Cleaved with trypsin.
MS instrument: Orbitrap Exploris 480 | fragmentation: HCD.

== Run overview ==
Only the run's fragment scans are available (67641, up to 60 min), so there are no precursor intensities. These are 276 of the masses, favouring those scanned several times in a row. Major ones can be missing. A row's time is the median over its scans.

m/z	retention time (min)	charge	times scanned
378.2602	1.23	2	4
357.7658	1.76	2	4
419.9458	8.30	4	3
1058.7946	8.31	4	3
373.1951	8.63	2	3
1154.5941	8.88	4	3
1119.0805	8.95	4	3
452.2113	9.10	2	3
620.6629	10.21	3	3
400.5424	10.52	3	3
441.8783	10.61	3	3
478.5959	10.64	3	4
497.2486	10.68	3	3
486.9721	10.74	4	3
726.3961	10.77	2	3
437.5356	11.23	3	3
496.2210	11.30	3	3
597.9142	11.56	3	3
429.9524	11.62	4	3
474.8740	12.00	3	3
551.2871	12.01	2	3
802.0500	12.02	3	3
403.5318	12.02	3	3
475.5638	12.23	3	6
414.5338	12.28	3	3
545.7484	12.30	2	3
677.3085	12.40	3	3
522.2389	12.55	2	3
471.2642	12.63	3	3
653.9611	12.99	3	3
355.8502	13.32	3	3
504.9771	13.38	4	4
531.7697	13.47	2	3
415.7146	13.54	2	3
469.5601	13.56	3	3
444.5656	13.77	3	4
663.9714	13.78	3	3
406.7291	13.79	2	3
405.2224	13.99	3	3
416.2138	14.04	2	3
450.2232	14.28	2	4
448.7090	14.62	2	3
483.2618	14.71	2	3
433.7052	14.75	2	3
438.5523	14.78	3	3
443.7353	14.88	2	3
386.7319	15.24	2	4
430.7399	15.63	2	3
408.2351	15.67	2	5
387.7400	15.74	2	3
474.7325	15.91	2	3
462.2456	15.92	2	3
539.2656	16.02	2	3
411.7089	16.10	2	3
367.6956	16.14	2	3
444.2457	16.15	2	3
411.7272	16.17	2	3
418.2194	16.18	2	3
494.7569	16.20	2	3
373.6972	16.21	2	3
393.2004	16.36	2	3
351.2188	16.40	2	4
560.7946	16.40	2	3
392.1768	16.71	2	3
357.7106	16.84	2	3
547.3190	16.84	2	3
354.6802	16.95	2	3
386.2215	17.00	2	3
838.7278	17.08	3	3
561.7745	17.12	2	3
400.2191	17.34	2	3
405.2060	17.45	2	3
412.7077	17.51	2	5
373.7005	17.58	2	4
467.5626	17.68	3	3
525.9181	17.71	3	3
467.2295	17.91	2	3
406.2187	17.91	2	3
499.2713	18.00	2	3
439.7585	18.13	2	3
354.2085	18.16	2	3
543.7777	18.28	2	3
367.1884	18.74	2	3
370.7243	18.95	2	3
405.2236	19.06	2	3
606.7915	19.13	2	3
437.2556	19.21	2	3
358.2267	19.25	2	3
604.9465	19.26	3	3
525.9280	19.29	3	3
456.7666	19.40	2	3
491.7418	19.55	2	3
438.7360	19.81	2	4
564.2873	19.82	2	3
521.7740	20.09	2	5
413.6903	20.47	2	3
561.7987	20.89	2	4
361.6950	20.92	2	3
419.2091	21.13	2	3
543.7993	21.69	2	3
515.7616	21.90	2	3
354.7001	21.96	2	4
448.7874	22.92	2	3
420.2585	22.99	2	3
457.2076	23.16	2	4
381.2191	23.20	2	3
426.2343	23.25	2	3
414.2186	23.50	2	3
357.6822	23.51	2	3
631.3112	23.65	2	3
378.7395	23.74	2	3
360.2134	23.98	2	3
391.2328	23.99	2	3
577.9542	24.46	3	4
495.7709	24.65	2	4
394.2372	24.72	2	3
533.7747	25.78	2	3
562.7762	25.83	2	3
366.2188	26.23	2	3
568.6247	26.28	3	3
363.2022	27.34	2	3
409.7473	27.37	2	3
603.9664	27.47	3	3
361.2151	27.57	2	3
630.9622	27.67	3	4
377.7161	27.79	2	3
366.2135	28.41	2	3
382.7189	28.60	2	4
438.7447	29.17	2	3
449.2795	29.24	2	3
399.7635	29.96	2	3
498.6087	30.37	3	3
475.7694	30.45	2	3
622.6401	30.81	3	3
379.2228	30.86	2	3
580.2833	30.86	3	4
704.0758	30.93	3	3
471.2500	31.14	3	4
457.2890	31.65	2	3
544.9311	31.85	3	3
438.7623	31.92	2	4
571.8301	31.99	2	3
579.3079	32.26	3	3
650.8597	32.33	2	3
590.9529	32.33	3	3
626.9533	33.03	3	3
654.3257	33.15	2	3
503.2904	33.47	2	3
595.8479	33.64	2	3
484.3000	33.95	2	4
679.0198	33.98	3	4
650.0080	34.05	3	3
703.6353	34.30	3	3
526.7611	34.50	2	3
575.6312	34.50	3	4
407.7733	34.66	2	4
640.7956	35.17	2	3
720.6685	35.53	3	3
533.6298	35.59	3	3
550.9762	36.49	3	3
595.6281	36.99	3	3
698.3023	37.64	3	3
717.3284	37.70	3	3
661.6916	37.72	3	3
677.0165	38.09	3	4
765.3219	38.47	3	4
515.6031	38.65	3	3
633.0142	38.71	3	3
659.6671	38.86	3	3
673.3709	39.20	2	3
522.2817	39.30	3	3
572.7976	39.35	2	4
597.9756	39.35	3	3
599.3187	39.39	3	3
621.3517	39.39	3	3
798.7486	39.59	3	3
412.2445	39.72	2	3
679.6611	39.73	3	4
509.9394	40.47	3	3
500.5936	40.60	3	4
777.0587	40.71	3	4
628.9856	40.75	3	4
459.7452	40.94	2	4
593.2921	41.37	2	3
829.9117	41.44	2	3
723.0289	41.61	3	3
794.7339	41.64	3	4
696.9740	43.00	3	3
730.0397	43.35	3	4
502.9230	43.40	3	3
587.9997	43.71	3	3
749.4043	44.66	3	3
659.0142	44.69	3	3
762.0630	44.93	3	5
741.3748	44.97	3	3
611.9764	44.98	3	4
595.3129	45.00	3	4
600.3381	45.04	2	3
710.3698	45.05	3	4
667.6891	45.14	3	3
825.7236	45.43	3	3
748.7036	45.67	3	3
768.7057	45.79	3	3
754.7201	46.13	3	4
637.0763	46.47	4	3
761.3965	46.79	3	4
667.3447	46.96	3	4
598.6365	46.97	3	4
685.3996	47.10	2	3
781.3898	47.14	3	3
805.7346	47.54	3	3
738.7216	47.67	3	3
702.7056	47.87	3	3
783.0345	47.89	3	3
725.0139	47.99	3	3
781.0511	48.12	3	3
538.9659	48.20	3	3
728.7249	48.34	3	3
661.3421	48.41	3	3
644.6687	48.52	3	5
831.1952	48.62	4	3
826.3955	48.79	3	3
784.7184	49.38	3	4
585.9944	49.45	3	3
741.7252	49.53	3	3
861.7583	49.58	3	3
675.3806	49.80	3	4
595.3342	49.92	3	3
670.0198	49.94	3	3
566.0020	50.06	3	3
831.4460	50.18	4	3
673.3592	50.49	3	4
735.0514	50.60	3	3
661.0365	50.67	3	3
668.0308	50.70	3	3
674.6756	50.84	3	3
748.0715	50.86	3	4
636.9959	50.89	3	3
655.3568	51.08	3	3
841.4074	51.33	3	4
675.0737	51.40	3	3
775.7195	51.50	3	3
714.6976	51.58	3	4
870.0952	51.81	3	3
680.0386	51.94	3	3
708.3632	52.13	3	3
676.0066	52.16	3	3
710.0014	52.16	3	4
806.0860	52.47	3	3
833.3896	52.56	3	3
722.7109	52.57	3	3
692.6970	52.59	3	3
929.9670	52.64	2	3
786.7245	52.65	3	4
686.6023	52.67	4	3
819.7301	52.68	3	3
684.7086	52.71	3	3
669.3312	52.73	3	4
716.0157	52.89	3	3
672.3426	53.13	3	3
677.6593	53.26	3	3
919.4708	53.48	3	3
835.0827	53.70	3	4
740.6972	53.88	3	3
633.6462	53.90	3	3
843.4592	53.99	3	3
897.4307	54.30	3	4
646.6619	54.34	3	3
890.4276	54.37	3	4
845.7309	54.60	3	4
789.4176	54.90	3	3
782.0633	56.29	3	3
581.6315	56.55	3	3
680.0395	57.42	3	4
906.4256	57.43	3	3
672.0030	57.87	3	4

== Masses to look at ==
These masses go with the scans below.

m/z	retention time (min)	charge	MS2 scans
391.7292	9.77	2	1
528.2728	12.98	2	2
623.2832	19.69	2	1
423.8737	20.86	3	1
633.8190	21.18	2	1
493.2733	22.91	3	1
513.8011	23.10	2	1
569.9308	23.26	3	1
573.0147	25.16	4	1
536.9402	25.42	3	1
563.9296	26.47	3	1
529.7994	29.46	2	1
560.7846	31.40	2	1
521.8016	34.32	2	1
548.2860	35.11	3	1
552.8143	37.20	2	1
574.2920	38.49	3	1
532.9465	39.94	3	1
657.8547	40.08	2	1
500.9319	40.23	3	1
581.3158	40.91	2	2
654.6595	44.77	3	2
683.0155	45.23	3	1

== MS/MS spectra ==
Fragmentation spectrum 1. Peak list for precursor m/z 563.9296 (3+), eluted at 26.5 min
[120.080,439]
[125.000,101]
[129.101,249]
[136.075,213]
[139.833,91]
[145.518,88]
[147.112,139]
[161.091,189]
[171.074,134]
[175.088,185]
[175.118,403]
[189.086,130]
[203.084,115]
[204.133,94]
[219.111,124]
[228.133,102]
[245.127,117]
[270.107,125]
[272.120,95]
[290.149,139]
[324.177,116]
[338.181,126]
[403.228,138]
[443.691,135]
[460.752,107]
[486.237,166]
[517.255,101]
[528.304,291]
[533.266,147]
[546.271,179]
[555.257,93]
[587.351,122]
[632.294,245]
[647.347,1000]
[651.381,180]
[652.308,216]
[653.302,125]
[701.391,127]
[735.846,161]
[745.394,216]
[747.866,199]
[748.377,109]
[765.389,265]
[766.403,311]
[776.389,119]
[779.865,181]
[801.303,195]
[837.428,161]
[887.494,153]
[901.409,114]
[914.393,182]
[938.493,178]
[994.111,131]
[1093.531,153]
Likeliest peptide: MAQEHGM[Oxidation]IEPFVER [very strong]
What each peak is: 120.080 [F immonium], 175.088 [a2], 175.118 [y1], 203.084 [b2], 324.177 [y5++], 403.228 [y3], 533.266 [y4-NH3], 647.347 [y5], 747.866 [y13-CH4SO++], 776.389 [y6], 779.865 [y13++], 801.303 [b7], 1093.531 [y9]

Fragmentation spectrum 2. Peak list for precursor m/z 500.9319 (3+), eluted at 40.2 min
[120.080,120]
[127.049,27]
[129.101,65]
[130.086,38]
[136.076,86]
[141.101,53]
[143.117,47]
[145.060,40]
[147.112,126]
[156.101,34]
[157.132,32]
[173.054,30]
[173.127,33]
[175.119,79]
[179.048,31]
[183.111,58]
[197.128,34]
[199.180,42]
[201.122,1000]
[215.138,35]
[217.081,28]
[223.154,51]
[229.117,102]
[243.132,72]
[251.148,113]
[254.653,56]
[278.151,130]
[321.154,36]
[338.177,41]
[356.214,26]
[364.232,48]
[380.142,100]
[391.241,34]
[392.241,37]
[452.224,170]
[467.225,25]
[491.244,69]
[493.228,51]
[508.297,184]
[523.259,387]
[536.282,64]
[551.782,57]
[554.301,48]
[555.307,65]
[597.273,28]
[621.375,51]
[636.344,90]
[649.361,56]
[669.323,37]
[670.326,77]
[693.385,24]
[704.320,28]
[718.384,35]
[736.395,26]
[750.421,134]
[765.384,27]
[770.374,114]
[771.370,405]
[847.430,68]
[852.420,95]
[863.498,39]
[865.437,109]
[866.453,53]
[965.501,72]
Likeliest peptide: DGLLHISEIANYR [very strong]
What each peak is: 136.076 [Y immonium], 145.060 [a2], 173.054 [b2], 175.119 [y1], 321.154 [y2-NH3], 338.177 [y2], 364.232 [int. LLH], 452.224 [y3], 467.225 [int. HISE], 523.259 [y4], 536.282 [b5], 551.782 [y9++], 636.344 [y5], 649.361 [b6], 693.385 [y12++], 718.384 [b7-H2O], 736.395 [b7], 765.384 [y6], 847.430 [b8-H2O], 852.420 [y7], 865.437 [b8], 965.501 [y8]

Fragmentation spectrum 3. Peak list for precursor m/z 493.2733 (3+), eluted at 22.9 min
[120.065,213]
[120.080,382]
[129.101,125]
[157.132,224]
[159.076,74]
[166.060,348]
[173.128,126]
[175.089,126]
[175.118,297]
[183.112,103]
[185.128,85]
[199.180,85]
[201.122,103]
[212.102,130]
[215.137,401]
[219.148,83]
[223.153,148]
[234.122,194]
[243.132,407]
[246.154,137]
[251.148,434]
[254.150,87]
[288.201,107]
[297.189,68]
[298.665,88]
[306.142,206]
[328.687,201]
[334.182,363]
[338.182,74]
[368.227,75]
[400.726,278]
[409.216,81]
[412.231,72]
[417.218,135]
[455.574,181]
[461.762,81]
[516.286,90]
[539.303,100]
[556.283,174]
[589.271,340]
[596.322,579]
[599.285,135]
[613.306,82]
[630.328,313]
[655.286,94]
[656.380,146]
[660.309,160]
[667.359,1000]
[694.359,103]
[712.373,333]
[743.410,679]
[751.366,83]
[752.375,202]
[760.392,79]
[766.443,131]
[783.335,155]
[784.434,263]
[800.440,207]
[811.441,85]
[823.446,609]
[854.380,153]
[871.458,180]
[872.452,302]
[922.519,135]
Likeliest peptide: IHSAFVGVAGNHIR [very strong]
What each peak is: 120.080 [F immonium], 159.076 [int. SA], 175.118 [y1], 223.153 [a2], 251.148 [b2], 288.201 [y2], 298.665 [y5++], 306.142 [int. SAF], 334.182 [y6++], 338.182 [b3], 409.216 [b4], 412.231 [y8++], 455.574 [y13+++], 461.762 [y9++], 539.303 [y4], 556.283 [b5], 596.322 [y5], 667.359 [y6], 694.359 [b7-H2O], 712.373 [b7], 811.441 [b8], 823.446 [y8], 922.519 [y9]

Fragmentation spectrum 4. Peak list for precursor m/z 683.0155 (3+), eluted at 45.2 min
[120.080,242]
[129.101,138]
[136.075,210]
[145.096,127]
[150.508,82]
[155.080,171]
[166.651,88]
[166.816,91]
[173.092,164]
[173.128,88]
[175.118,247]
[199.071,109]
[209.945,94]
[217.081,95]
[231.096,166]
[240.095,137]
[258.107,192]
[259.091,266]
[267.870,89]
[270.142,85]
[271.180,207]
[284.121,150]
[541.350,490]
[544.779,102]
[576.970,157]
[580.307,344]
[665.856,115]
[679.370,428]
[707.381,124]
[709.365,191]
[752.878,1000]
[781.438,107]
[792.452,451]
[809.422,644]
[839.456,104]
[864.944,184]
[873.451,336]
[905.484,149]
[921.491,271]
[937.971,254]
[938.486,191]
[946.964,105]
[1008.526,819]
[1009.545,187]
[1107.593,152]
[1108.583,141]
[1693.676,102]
Likeliest peptide: ATEQISSLEMMAVDPLRR [very strong]
What each peak is: 145.096 [a2], 155.080 [b2-H2O], 173.092 [b2], 175.118 [y1], 231.096 [int. TE], 240.095 [int. EQ-H2O], 258.107 [int. EQ], 271.180 [y4++], 284.121 [b3-H2O], 541.350 [y4], 544.779 [y9++], 665.856 [y11++], 709.365 [y12++], 752.878 [y13++], 809.422 [y14++], 864.944 [y15-NH3++], 873.451 [y15++], 937.971 [y16++]

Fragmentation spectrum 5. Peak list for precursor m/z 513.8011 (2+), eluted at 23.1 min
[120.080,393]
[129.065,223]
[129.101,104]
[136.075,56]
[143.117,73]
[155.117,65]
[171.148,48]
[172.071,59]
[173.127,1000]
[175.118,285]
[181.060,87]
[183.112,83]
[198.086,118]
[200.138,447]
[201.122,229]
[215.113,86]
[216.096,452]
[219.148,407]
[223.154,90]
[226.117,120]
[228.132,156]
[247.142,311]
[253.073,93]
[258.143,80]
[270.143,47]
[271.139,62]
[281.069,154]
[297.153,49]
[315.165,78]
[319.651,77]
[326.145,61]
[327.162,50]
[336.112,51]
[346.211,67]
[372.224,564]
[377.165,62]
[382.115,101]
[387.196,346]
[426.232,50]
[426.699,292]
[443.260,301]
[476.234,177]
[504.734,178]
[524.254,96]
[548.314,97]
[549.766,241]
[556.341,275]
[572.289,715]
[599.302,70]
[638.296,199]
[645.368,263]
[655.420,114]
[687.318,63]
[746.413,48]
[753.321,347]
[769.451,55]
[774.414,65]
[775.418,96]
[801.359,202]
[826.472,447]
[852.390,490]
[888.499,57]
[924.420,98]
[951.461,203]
Likeliest peptide: SLGNVIAPQK [very strong]
What each peak is: 129.101 [y1-H2O], 173.127 [a2], 183.112 [b2-H2O], 201.122 [b2], 258.143 [b3], 271.139 [int. GNV], 297.153 [int. APQ], 372.224 [y3], 426.232 [y4-NH3], 443.260 [y4], 556.341 [y5], 769.451 [y7], 826.472 [y8]

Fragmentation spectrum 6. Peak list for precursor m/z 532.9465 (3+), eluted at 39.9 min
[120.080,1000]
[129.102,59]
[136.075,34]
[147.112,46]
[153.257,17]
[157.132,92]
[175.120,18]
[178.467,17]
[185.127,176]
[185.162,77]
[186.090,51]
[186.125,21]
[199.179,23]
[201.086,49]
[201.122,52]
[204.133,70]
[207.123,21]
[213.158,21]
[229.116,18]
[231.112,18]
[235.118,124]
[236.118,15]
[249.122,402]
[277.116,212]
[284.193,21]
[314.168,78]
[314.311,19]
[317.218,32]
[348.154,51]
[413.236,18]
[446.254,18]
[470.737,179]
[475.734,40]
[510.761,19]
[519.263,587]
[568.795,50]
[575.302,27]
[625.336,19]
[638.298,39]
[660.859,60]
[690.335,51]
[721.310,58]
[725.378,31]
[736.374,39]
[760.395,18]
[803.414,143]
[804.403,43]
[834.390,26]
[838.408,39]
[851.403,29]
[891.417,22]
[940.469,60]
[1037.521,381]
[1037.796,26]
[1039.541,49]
Likeliest peptide: FEALVPHLDEELGK [very strong]
What each peak is: 120.080 [F immonium], 129.102 [y1-H2O], 147.112 [y1], 157.132 [int. AL-CO], 185.127 [int. AL], 185.162 [int. LV-CO], 186.125 [y2-H2O], 201.086 [int. EA], 201.122 [int. LD-CO], 204.133 [y2], 207.123 [int. PH-CO], 213.158 [int. LV], 229.116 [int. LD], 235.118 [int. PH], 249.122 [a2], 277.116 [b2], 284.193 [int. ALV], 314.168 [int. EAL], 317.218 [y3], 348.154 [b3], 413.236 [int. EALV], 446.254 [y4], 470.737 [y8++], 519.263 [y9++], 568.795 [y10++], 575.302 [y5], 625.336 [y11++], 660.859 [y12++], 690.335 [y6], 721.310 [int. PHLDEE], 725.378 [y13++], 803.414 [y7], 940.469 [y8], 1037.521 [y9]

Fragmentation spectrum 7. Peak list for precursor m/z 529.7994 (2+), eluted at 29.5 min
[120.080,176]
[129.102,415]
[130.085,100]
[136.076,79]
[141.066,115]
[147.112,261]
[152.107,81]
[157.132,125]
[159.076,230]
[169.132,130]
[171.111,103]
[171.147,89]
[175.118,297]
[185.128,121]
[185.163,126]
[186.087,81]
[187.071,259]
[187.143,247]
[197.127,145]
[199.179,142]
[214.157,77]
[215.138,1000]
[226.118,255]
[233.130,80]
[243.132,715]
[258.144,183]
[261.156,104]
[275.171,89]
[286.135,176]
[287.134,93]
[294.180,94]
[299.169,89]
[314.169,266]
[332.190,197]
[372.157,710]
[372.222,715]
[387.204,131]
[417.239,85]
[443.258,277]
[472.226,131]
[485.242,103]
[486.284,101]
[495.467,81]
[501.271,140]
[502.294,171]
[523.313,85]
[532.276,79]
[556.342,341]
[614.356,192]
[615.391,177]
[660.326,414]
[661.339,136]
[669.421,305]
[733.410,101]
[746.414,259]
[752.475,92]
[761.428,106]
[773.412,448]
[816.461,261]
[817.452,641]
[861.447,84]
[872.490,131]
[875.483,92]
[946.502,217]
Likeliest peptide: ELM[Oxidation]ILAPQK [very strong]
What each peak is: 129.102 [y1-H2O], 130.085 [y1-NH3], 147.112 [y1], 215.138 [a2], 243.132 [b2], 258.144 [y2-NH3], 275.171 [y2], 372.157 [b3-H2O], 372.222 [y3], 443.258 [y4], 485.242 [b4-H2O], 556.342 [y5], 669.421 [y6], 816.461 [y7]

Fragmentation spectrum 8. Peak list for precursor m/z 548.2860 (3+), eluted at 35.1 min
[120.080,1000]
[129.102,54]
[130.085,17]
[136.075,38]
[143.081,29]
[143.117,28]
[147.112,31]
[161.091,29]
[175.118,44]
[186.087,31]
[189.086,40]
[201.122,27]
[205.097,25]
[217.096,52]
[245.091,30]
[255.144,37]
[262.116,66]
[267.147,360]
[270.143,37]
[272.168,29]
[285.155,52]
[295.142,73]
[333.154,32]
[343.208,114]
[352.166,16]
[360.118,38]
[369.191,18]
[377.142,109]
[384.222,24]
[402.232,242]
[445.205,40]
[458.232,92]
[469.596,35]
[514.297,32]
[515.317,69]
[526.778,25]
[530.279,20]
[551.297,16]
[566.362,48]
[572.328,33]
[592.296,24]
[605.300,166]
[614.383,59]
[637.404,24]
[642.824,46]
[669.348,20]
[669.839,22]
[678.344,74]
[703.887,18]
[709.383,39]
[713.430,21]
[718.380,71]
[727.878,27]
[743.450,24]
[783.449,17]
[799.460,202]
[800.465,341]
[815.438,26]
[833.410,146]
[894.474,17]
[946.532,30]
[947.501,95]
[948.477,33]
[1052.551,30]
Likeliest peptide: STVATMTEIHHFLR [very strong]
What each peak is: 120.080 [F immonium], 161.091 [a2], 175.118 [y1], 189.086 [b2], 270.143 [b3-H2O], 526.778 [y8++], 572.328 [y4], 592.296 [y9++], 642.824 [y10++], 669.348 [y11-H2O++], 669.839 [y11-NH3++], 678.344 [y11++], 709.383 [y5], 727.878 [y12++], 1052.551 [y8]

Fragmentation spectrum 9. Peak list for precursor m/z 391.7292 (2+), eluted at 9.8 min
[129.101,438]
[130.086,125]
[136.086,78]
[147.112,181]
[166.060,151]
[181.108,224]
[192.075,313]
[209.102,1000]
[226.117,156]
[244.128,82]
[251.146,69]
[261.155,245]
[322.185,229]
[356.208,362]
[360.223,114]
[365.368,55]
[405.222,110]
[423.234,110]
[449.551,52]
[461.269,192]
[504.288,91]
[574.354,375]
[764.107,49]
Likeliest peptide: AHITVNK [very strong]
What each peak is: 129.101 [y1-H2O], 130.086 [y1-NH3], 147.112 [y1], 181.108 [a2], 209.102 [b2], 244.128 [y2-NH3], 261.155 [y2], 322.185 [b3], 356.208 [y6++], 360.223 [y3], 405.222 [b4-H2O], 423.234 [b4], 461.269 [y4], 504.288 [b5-H2O], 574.354 [y5]

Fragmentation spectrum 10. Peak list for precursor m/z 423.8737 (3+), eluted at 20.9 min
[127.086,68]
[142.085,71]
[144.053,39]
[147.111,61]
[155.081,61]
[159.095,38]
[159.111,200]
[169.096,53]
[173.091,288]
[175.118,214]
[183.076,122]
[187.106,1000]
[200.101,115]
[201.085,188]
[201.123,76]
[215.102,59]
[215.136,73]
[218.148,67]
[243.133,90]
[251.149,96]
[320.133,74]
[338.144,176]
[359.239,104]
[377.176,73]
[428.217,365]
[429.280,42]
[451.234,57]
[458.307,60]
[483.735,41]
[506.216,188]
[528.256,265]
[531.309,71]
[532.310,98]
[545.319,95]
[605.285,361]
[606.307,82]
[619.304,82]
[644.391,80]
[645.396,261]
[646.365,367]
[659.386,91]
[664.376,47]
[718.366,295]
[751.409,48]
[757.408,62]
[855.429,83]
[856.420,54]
Likeliest peptide: DVAEHLVESDR [very strong]
What each peak is: 173.091 [int. AE-CO], 175.118 [y1], 183.076 [int. AE-H2O], 187.106 [a2], 201.085 [int. AE], 215.102 [b2], 251.149 [int. HL], 320.133 [int. AEH-H2O], 338.144 [int. AEH], 377.176 [y3], 428.217 [y7++], 483.735 [y8-H2O++], 506.216 [y4], 528.256 [y9++], 605.285 [y5], 718.366 [y6], 855.429 [y7]

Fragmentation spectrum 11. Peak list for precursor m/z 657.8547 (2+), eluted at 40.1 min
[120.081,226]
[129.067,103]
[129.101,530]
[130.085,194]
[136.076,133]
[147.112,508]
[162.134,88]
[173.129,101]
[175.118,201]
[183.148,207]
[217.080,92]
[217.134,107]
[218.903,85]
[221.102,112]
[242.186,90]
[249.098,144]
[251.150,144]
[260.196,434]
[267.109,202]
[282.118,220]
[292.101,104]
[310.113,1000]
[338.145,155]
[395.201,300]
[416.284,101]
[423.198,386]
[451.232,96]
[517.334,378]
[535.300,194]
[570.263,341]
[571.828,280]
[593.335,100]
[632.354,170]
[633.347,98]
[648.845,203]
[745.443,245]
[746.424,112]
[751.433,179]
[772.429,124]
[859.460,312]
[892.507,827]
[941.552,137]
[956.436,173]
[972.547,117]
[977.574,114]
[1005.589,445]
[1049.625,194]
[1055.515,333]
Likeliest peptide: N[Deamidated]GHLFIDTGVLK [very strong]
What each peak is: 120.081 [F immonium], 129.101 [y1-H2O], 130.085 [y1-NH3], 147.112 [y1], 217.080 [int. DT], 242.186 [y2-H2O], 251.150 [int. HL], 260.196 [y2], 282.118 [a3], 292.101 [b3-H2O], 310.113 [b3], 395.201 [a4], 416.284 [y4], 423.198 [b4], 517.334 [y5], 570.263 [b5], 571.828 [y10++], 632.354 [y6], 648.845 [precursor-H2O++], 745.443 [y7], 892.507 [y8], 956.436 [b9], 1005.589 [y9], 1055.515 [b10]

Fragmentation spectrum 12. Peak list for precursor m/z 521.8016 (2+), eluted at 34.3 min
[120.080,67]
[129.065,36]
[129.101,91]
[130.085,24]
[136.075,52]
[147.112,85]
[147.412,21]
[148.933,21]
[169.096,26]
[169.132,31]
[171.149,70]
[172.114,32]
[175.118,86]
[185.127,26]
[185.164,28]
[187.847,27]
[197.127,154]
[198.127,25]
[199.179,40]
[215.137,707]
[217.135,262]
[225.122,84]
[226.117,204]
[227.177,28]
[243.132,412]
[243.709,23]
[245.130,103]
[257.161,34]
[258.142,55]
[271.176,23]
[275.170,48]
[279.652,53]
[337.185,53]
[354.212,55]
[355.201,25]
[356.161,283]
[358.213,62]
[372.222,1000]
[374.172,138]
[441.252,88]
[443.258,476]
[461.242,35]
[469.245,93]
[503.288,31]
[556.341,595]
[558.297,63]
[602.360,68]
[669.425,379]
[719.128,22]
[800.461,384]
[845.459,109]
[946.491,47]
Against scan 7, this peptide measures about 16.00 Da lighter. Recurring here: scan 7's b2, y1, y2, y3, y4, y5 and y6. Shifted by that mass: that scan's y7 to 800.461.
Likeliest peptide: ELMILAPQK [very strong]
What each peak is: 129.101 [y1-H2O], 130.085 [y1-NH3], 147.112 [y1], 169.096 [int. AP], 185.127 [int. LA], 215.137 [a2], 217.135 [int. LM-CO], 225.122 [b2-H2O], 226.117 [int. PQ], 243.132 [b2], 245.130 [int. LM], 257.161 [y2-H2O], 258.142 [y2-NH3], 275.170 [y2], 354.212 [y3-H2O], 356.161 [b3-H2O], 358.213 [int. LMI], 372.222 [y3], 374.172 [b3], 443.258 [y4], 469.245 [b4-H2O], 556.341 [y5], 669.425 [y6], 800.461 [y7]

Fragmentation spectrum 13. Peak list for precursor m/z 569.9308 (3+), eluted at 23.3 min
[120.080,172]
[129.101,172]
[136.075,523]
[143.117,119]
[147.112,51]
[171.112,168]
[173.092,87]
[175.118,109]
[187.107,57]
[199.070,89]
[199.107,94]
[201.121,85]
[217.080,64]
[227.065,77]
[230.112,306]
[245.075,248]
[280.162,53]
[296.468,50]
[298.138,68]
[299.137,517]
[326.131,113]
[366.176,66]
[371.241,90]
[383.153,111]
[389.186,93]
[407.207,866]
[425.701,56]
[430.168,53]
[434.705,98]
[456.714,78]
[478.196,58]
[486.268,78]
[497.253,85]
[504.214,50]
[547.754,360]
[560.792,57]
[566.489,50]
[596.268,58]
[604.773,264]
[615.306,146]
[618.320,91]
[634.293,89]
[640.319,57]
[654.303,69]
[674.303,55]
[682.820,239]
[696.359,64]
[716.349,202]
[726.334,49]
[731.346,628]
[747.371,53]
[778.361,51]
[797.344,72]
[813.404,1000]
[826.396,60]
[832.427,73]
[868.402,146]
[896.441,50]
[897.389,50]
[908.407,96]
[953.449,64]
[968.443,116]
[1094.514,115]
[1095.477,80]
Likeliest peptide: EDVGVNPEHPEIC[Carbamidomethyl]GR [very strong]
What each peak is: 175.118 [y1], 217.080 [a2], 227.065 [b2-H2O], 245.075 [b2], 326.131 [b3-H2O], 366.176 [y6++], 383.153 [b4-H2O], 425.701 [y7-H2O++], 434.705 [y7++], 547.754 [y9++], 596.268 [b6-H2O], 604.773 [y10++], 634.293 [y5], 654.303 [y11++], 674.303 [y12-NH3++], 682.820 [y12++], 731.346 [y6], 868.402 [y7]

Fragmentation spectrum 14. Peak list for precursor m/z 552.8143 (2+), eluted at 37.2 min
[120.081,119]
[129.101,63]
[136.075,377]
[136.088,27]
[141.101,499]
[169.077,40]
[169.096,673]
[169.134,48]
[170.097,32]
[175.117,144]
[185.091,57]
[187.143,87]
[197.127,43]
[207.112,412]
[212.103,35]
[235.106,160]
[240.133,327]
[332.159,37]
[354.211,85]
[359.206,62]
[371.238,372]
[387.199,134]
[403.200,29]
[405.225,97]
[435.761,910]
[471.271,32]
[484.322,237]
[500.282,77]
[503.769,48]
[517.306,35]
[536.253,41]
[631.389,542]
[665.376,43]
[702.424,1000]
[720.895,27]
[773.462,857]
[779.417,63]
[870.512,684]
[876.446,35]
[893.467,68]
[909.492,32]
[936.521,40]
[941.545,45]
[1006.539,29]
Likeliest peptide: YAPAAFIPVR [very strong]
What each peak is: 120.081 [F immonium], 136.075 [Y immonium], 141.101 [int. AP-CO], 169.096 [int. AP], 169.134 [int. PV-CO], 170.097 [int. AP iso1], 175.117 [y1], 197.127 [int. PV], 207.112 [a2], 235.106 [b2], 240.133 [int. APA], 332.159 [b3], 354.211 [y3-NH3], 371.238 [y3], 387.199 [int. PAAF], 403.200 [b4], 435.761 [y8++], 484.322 [y4], 500.282 [int. PAAFI], 631.389 [y5], 702.424 [y6], 773.462 [y7], 870.512 [y8], 941.545 [y9]

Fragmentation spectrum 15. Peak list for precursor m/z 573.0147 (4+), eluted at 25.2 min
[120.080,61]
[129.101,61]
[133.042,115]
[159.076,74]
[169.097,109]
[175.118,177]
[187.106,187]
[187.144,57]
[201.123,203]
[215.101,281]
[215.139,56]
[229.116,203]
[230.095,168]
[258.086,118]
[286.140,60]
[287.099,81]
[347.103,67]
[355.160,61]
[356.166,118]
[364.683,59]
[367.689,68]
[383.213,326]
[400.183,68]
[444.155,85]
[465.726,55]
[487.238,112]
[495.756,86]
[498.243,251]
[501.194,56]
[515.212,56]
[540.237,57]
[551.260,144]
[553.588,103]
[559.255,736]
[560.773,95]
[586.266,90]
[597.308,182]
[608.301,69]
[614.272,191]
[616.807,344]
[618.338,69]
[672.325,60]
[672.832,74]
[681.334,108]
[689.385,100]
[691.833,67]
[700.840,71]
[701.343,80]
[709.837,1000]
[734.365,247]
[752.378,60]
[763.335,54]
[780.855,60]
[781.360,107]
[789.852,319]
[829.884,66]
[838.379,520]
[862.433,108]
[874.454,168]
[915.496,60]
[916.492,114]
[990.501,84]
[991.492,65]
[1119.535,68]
Likeliest peptide: VDLDGNPC[Carbamidomethyl]GELEQQHVDHAR [very strong]
What each peak is: 133.042 [C(cam) immonium], 175.118 [y1], 187.106 [a2], 201.123 [int. DL-CO], 215.101 [b2], 229.116 [int. DL], 286.140 [int. LDG], 287.099 [int. DGN], 347.103 [int. C[Carbamidomethyl]GE], 367.689 [y6++], 383.213 [y3], 400.183 [int. LDGN], 444.155 [int. PC[Carbamidomethyl]GE], 498.243 [y4], 551.260 [y9-H2O++], 559.255 [y14+++], 597.308 [y5], 614.272 [b6], 616.807 [y10++], 672.325 [y11-H2O++], 672.832 [y11-H2O++ iso1], 681.334 [y11++], 700.840 [y12-H2O++], 701.343 [y12-H2O++ iso1], 709.837 [y12++], 734.365 [y6], 780.855 [y13-H2O++], 781.360 [y13-H2O++ iso1], 789.852 [y13++], 838.379 [y14++]

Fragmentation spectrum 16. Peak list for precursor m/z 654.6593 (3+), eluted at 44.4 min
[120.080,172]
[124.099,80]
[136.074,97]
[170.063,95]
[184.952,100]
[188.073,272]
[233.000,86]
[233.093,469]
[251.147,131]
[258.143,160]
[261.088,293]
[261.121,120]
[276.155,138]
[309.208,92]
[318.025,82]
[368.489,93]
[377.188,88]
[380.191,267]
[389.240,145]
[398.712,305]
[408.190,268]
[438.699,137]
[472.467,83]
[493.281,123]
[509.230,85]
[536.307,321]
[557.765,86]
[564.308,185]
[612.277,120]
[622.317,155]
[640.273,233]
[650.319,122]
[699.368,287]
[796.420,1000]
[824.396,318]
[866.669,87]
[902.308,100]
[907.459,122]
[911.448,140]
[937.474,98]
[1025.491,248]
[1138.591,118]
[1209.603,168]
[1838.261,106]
Likeliest peptide: MELEHIALNDPYFIEK [very strong]
What each peak is: 120.080 [F immonium], 136.074 [Y immonium], 233.093 [a2], 251.147 [int. HI], 258.143 [y2-H2O], 261.088 [b2], 261.121 [int. PY], 276.155 [y2], 377.188 [b6++], 380.191 [int. LEH], 389.240 [y3], 398.712 [y6++], 408.190 [int. PYF], 509.230 [int. ELEH], 536.307 [y4], 612.277 [a5], 640.273 [b5], 650.319 [int. PYFIE], 699.368 [y5], 796.420 [y6], 824.396 [b7], 907.459 [y15-NH3++], 911.448 [y7], 937.474 [b8], 1025.491 [y8], 1138.591 [y9], 1209.603 [y10]

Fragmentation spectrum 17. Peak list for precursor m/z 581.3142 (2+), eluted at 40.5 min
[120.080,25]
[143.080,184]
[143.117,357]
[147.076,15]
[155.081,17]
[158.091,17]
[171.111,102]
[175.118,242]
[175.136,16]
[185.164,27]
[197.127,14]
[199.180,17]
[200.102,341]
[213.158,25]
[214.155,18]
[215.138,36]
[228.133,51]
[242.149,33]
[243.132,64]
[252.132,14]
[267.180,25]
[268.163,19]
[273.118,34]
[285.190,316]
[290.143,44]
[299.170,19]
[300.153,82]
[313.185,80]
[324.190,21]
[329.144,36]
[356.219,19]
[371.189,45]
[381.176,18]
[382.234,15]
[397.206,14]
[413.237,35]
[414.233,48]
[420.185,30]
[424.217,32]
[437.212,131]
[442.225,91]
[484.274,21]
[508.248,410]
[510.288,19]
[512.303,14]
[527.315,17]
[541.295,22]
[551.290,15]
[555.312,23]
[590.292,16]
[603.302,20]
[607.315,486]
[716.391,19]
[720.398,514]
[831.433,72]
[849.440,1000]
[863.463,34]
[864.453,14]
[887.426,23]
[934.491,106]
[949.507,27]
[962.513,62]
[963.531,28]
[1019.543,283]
Likeliest peptide: AAGIELVAFDR [very strong]
What each peak is: 120.080 [F immonium], 143.080 [b2], 143.117 [int. GI-CO], 158.091 [y1-NH3], 171.111 [int. GI], 175.118 [y1], 185.164 [int. LV-CO], 200.102 [b3], 213.158 [int. LV], 215.138 [int. IE-CO], 242.149 [int. AGI], 243.132 [int. IE], 273.118 [y2-NH3], 285.190 [a4], 290.143 [y2], 300.153 [int. GIE], 313.185 [b4], 356.219 [int. IEL], 371.189 [int. AGIE], 413.237 [int. GIEL], 414.233 [a5], 420.185 [y3-NH3], 424.217 [b5-H2O], 437.212 [y3], 442.225 [b5], 508.248 [y4], 527.315 [a6], 555.312 [b6], 590.292 [y5-NH3], 607.315 [y5], 720.398 [y6], 831.433 [y7-H2O], 849.440 [y7], 962.513 [y8], 1019.543 [y9]

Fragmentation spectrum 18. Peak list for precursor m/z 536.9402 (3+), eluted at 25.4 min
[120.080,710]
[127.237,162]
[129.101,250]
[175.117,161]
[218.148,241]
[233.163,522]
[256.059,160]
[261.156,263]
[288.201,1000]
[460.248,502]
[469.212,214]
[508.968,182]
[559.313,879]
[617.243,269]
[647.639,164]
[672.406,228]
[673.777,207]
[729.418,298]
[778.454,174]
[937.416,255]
Likeliest peptide: QGHSVQQDGLVGN[Deamidated]LR [strong]
What each peak is: 175.117 [y1], 288.201 [y2], 460.248 [y4], 469.212 [b9++], 559.313 [y5], 672.406 [y6], 729.418 [y7], 937.416 [b9]

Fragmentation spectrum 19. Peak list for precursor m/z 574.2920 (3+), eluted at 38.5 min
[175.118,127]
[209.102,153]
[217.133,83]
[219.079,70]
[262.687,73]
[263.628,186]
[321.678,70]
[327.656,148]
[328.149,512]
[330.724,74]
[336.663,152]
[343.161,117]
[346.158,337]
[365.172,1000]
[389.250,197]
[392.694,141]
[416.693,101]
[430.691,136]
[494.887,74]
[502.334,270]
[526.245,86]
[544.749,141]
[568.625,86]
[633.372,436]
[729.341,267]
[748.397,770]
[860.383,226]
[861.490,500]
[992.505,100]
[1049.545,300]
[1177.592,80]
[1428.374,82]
Likeliest peptide: HAHPTQGMLDMLTIR [very strong]
What each peak is: 175.118 [y1], 209.102 [b2], 263.628 [b5-H2O++], 327.656 [b6-H2O++], 328.149 [b3-H2O], 336.663 [b6++], 346.158 [b3], 365.172 [b7++], 389.250 [y3], 430.691 [b8++], 502.334 [y4], 526.245 [b5-H2O], 544.749 [b10++], 633.372 [y5], 729.341 [b7], 748.397 [y6], 860.383 [b8], 861.490 [y7], 1049.545 [y9], 1177.592 [y10]

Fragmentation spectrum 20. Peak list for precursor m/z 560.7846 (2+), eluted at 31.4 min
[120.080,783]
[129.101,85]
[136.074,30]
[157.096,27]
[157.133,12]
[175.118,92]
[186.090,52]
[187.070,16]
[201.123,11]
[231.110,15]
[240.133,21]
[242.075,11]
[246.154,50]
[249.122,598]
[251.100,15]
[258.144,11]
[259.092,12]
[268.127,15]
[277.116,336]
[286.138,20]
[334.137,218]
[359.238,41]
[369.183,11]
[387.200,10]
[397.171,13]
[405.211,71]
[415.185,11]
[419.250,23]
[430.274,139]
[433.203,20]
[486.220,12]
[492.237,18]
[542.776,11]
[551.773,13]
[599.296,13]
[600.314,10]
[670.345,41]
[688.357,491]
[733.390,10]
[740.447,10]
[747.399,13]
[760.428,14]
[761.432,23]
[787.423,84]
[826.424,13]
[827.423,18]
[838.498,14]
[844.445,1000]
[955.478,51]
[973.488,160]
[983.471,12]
Likeliest peptide: FEGVEEALAR [very strong]
What each peak is: 120.080 [F immonium], 129.101 [int. GV-CO], 157.096 [int. GV], 175.118 [y1], 187.070 [int. EG], 246.154 [y2], 249.122 [a2], 259.092 [int. EE], 268.127 [int. EGV-H2O], 277.116 [b2], 286.138 [int. EGV], 334.137 [b3], 359.238 [y3], 405.211 [a4], 430.274 [y4], 433.203 [b4], 551.773 [precursor-H2O++], 670.345 [y6-H2O], 688.357 [y6], 787.423 [y7], 827.423 [y8-NH3], 844.445 [y8], 955.478 [y9-H2O], 973.488 [y9]

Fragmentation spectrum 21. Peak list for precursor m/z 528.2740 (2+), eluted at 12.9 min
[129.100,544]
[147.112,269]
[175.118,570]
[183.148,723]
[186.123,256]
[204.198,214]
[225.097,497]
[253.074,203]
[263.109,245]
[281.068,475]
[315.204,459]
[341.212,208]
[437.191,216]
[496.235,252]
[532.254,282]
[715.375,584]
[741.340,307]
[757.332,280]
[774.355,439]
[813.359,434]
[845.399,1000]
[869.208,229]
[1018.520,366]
Likeliest peptide: unknown

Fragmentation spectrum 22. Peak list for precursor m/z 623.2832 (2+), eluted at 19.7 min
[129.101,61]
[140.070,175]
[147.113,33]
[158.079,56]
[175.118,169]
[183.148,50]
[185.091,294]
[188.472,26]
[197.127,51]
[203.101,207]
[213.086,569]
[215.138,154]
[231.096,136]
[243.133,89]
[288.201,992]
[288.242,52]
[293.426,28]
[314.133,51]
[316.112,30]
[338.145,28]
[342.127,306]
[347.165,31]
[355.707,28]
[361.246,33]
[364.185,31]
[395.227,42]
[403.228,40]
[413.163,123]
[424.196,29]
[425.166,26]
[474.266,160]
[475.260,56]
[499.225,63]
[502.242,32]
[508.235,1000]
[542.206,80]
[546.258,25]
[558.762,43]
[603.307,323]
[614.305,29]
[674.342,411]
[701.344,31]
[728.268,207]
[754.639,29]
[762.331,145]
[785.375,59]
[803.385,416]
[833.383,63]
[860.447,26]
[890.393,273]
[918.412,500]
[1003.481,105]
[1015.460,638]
Likeliest peptide: ETPDEAEADIR [very strong]
What each peak is: 175.118 [y1], 203.101 [a2], 213.086 [b2-H2O], 231.096 [b2], 288.201 [y2], 314.133 [int. TPD], 316.112 [int. DEA], 342.127 [int. PDE], 403.228 [y3], 413.163 [int. PDEA], 425.166 [b4-H2O], 474.266 [y4], 499.225 [y9-H2O++], 508.235 [y9++], 542.206 [int. PDEAE], 558.762 [y10++], 603.307 [y5], 674.342 [y6], 785.375 [y7-H2O], 803.385 [y7], 918.412 [y8], 1015.460 [y9]

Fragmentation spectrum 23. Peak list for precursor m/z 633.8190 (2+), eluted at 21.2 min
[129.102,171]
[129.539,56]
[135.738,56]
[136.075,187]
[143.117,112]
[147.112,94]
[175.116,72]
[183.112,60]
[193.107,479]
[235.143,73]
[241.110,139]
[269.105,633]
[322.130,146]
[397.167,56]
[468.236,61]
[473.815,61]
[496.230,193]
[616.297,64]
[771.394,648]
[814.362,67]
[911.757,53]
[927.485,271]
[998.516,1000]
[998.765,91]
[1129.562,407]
Likeliest peptide: HMAGVPEEIQR [very strong]
What each peak is: 175.116 [y1], 241.110 [a2], 269.105 [b2], 322.130 [b3-H2O], 397.167 [b4], 468.236 [a5], 496.230 [b5], 771.394 [y6], 927.485 [y8], 998.516 [y9], 1129.562 [y10]

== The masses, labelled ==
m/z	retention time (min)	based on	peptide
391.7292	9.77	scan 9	AHITVNK
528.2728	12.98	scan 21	unknown
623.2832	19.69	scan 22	ETPDEAEADIR
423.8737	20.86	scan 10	DVAEHLVESDR
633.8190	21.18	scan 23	HMAGVPEEIQR
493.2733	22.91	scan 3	IHSAFVGVAGNHIR
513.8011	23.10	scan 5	SLGNVIAPQK
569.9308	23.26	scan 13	EDVGVNPEHPEIC[Carbamidomethyl]GR
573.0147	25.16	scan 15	VDLDGNPC[Carbamidomethyl]GELEQQHVDHAR
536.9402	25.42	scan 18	QGHSVQQDGLVGN[Deamidated]LR
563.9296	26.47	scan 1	MAQEHGM[Oxidation]IEPFVER
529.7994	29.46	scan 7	ELM[Oxidation]ILAPQK
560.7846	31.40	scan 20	FEGVEEALAR
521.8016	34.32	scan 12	ELMILAPQK
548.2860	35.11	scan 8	STVATMTEIHHFLR
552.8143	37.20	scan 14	YAPAAFIPVR
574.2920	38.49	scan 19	HAHPTQGMLDMLTIR
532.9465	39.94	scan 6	FEALVPHLDEELGK
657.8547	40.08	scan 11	N[Deamidated]GHLFIDTGVLK
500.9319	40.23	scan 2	DGLLHISEIANYR
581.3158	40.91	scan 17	AAGIELVAFDR
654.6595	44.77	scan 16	MELEHIALNDPYFIEK
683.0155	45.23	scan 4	ATEQISSLEMMAVDPLRR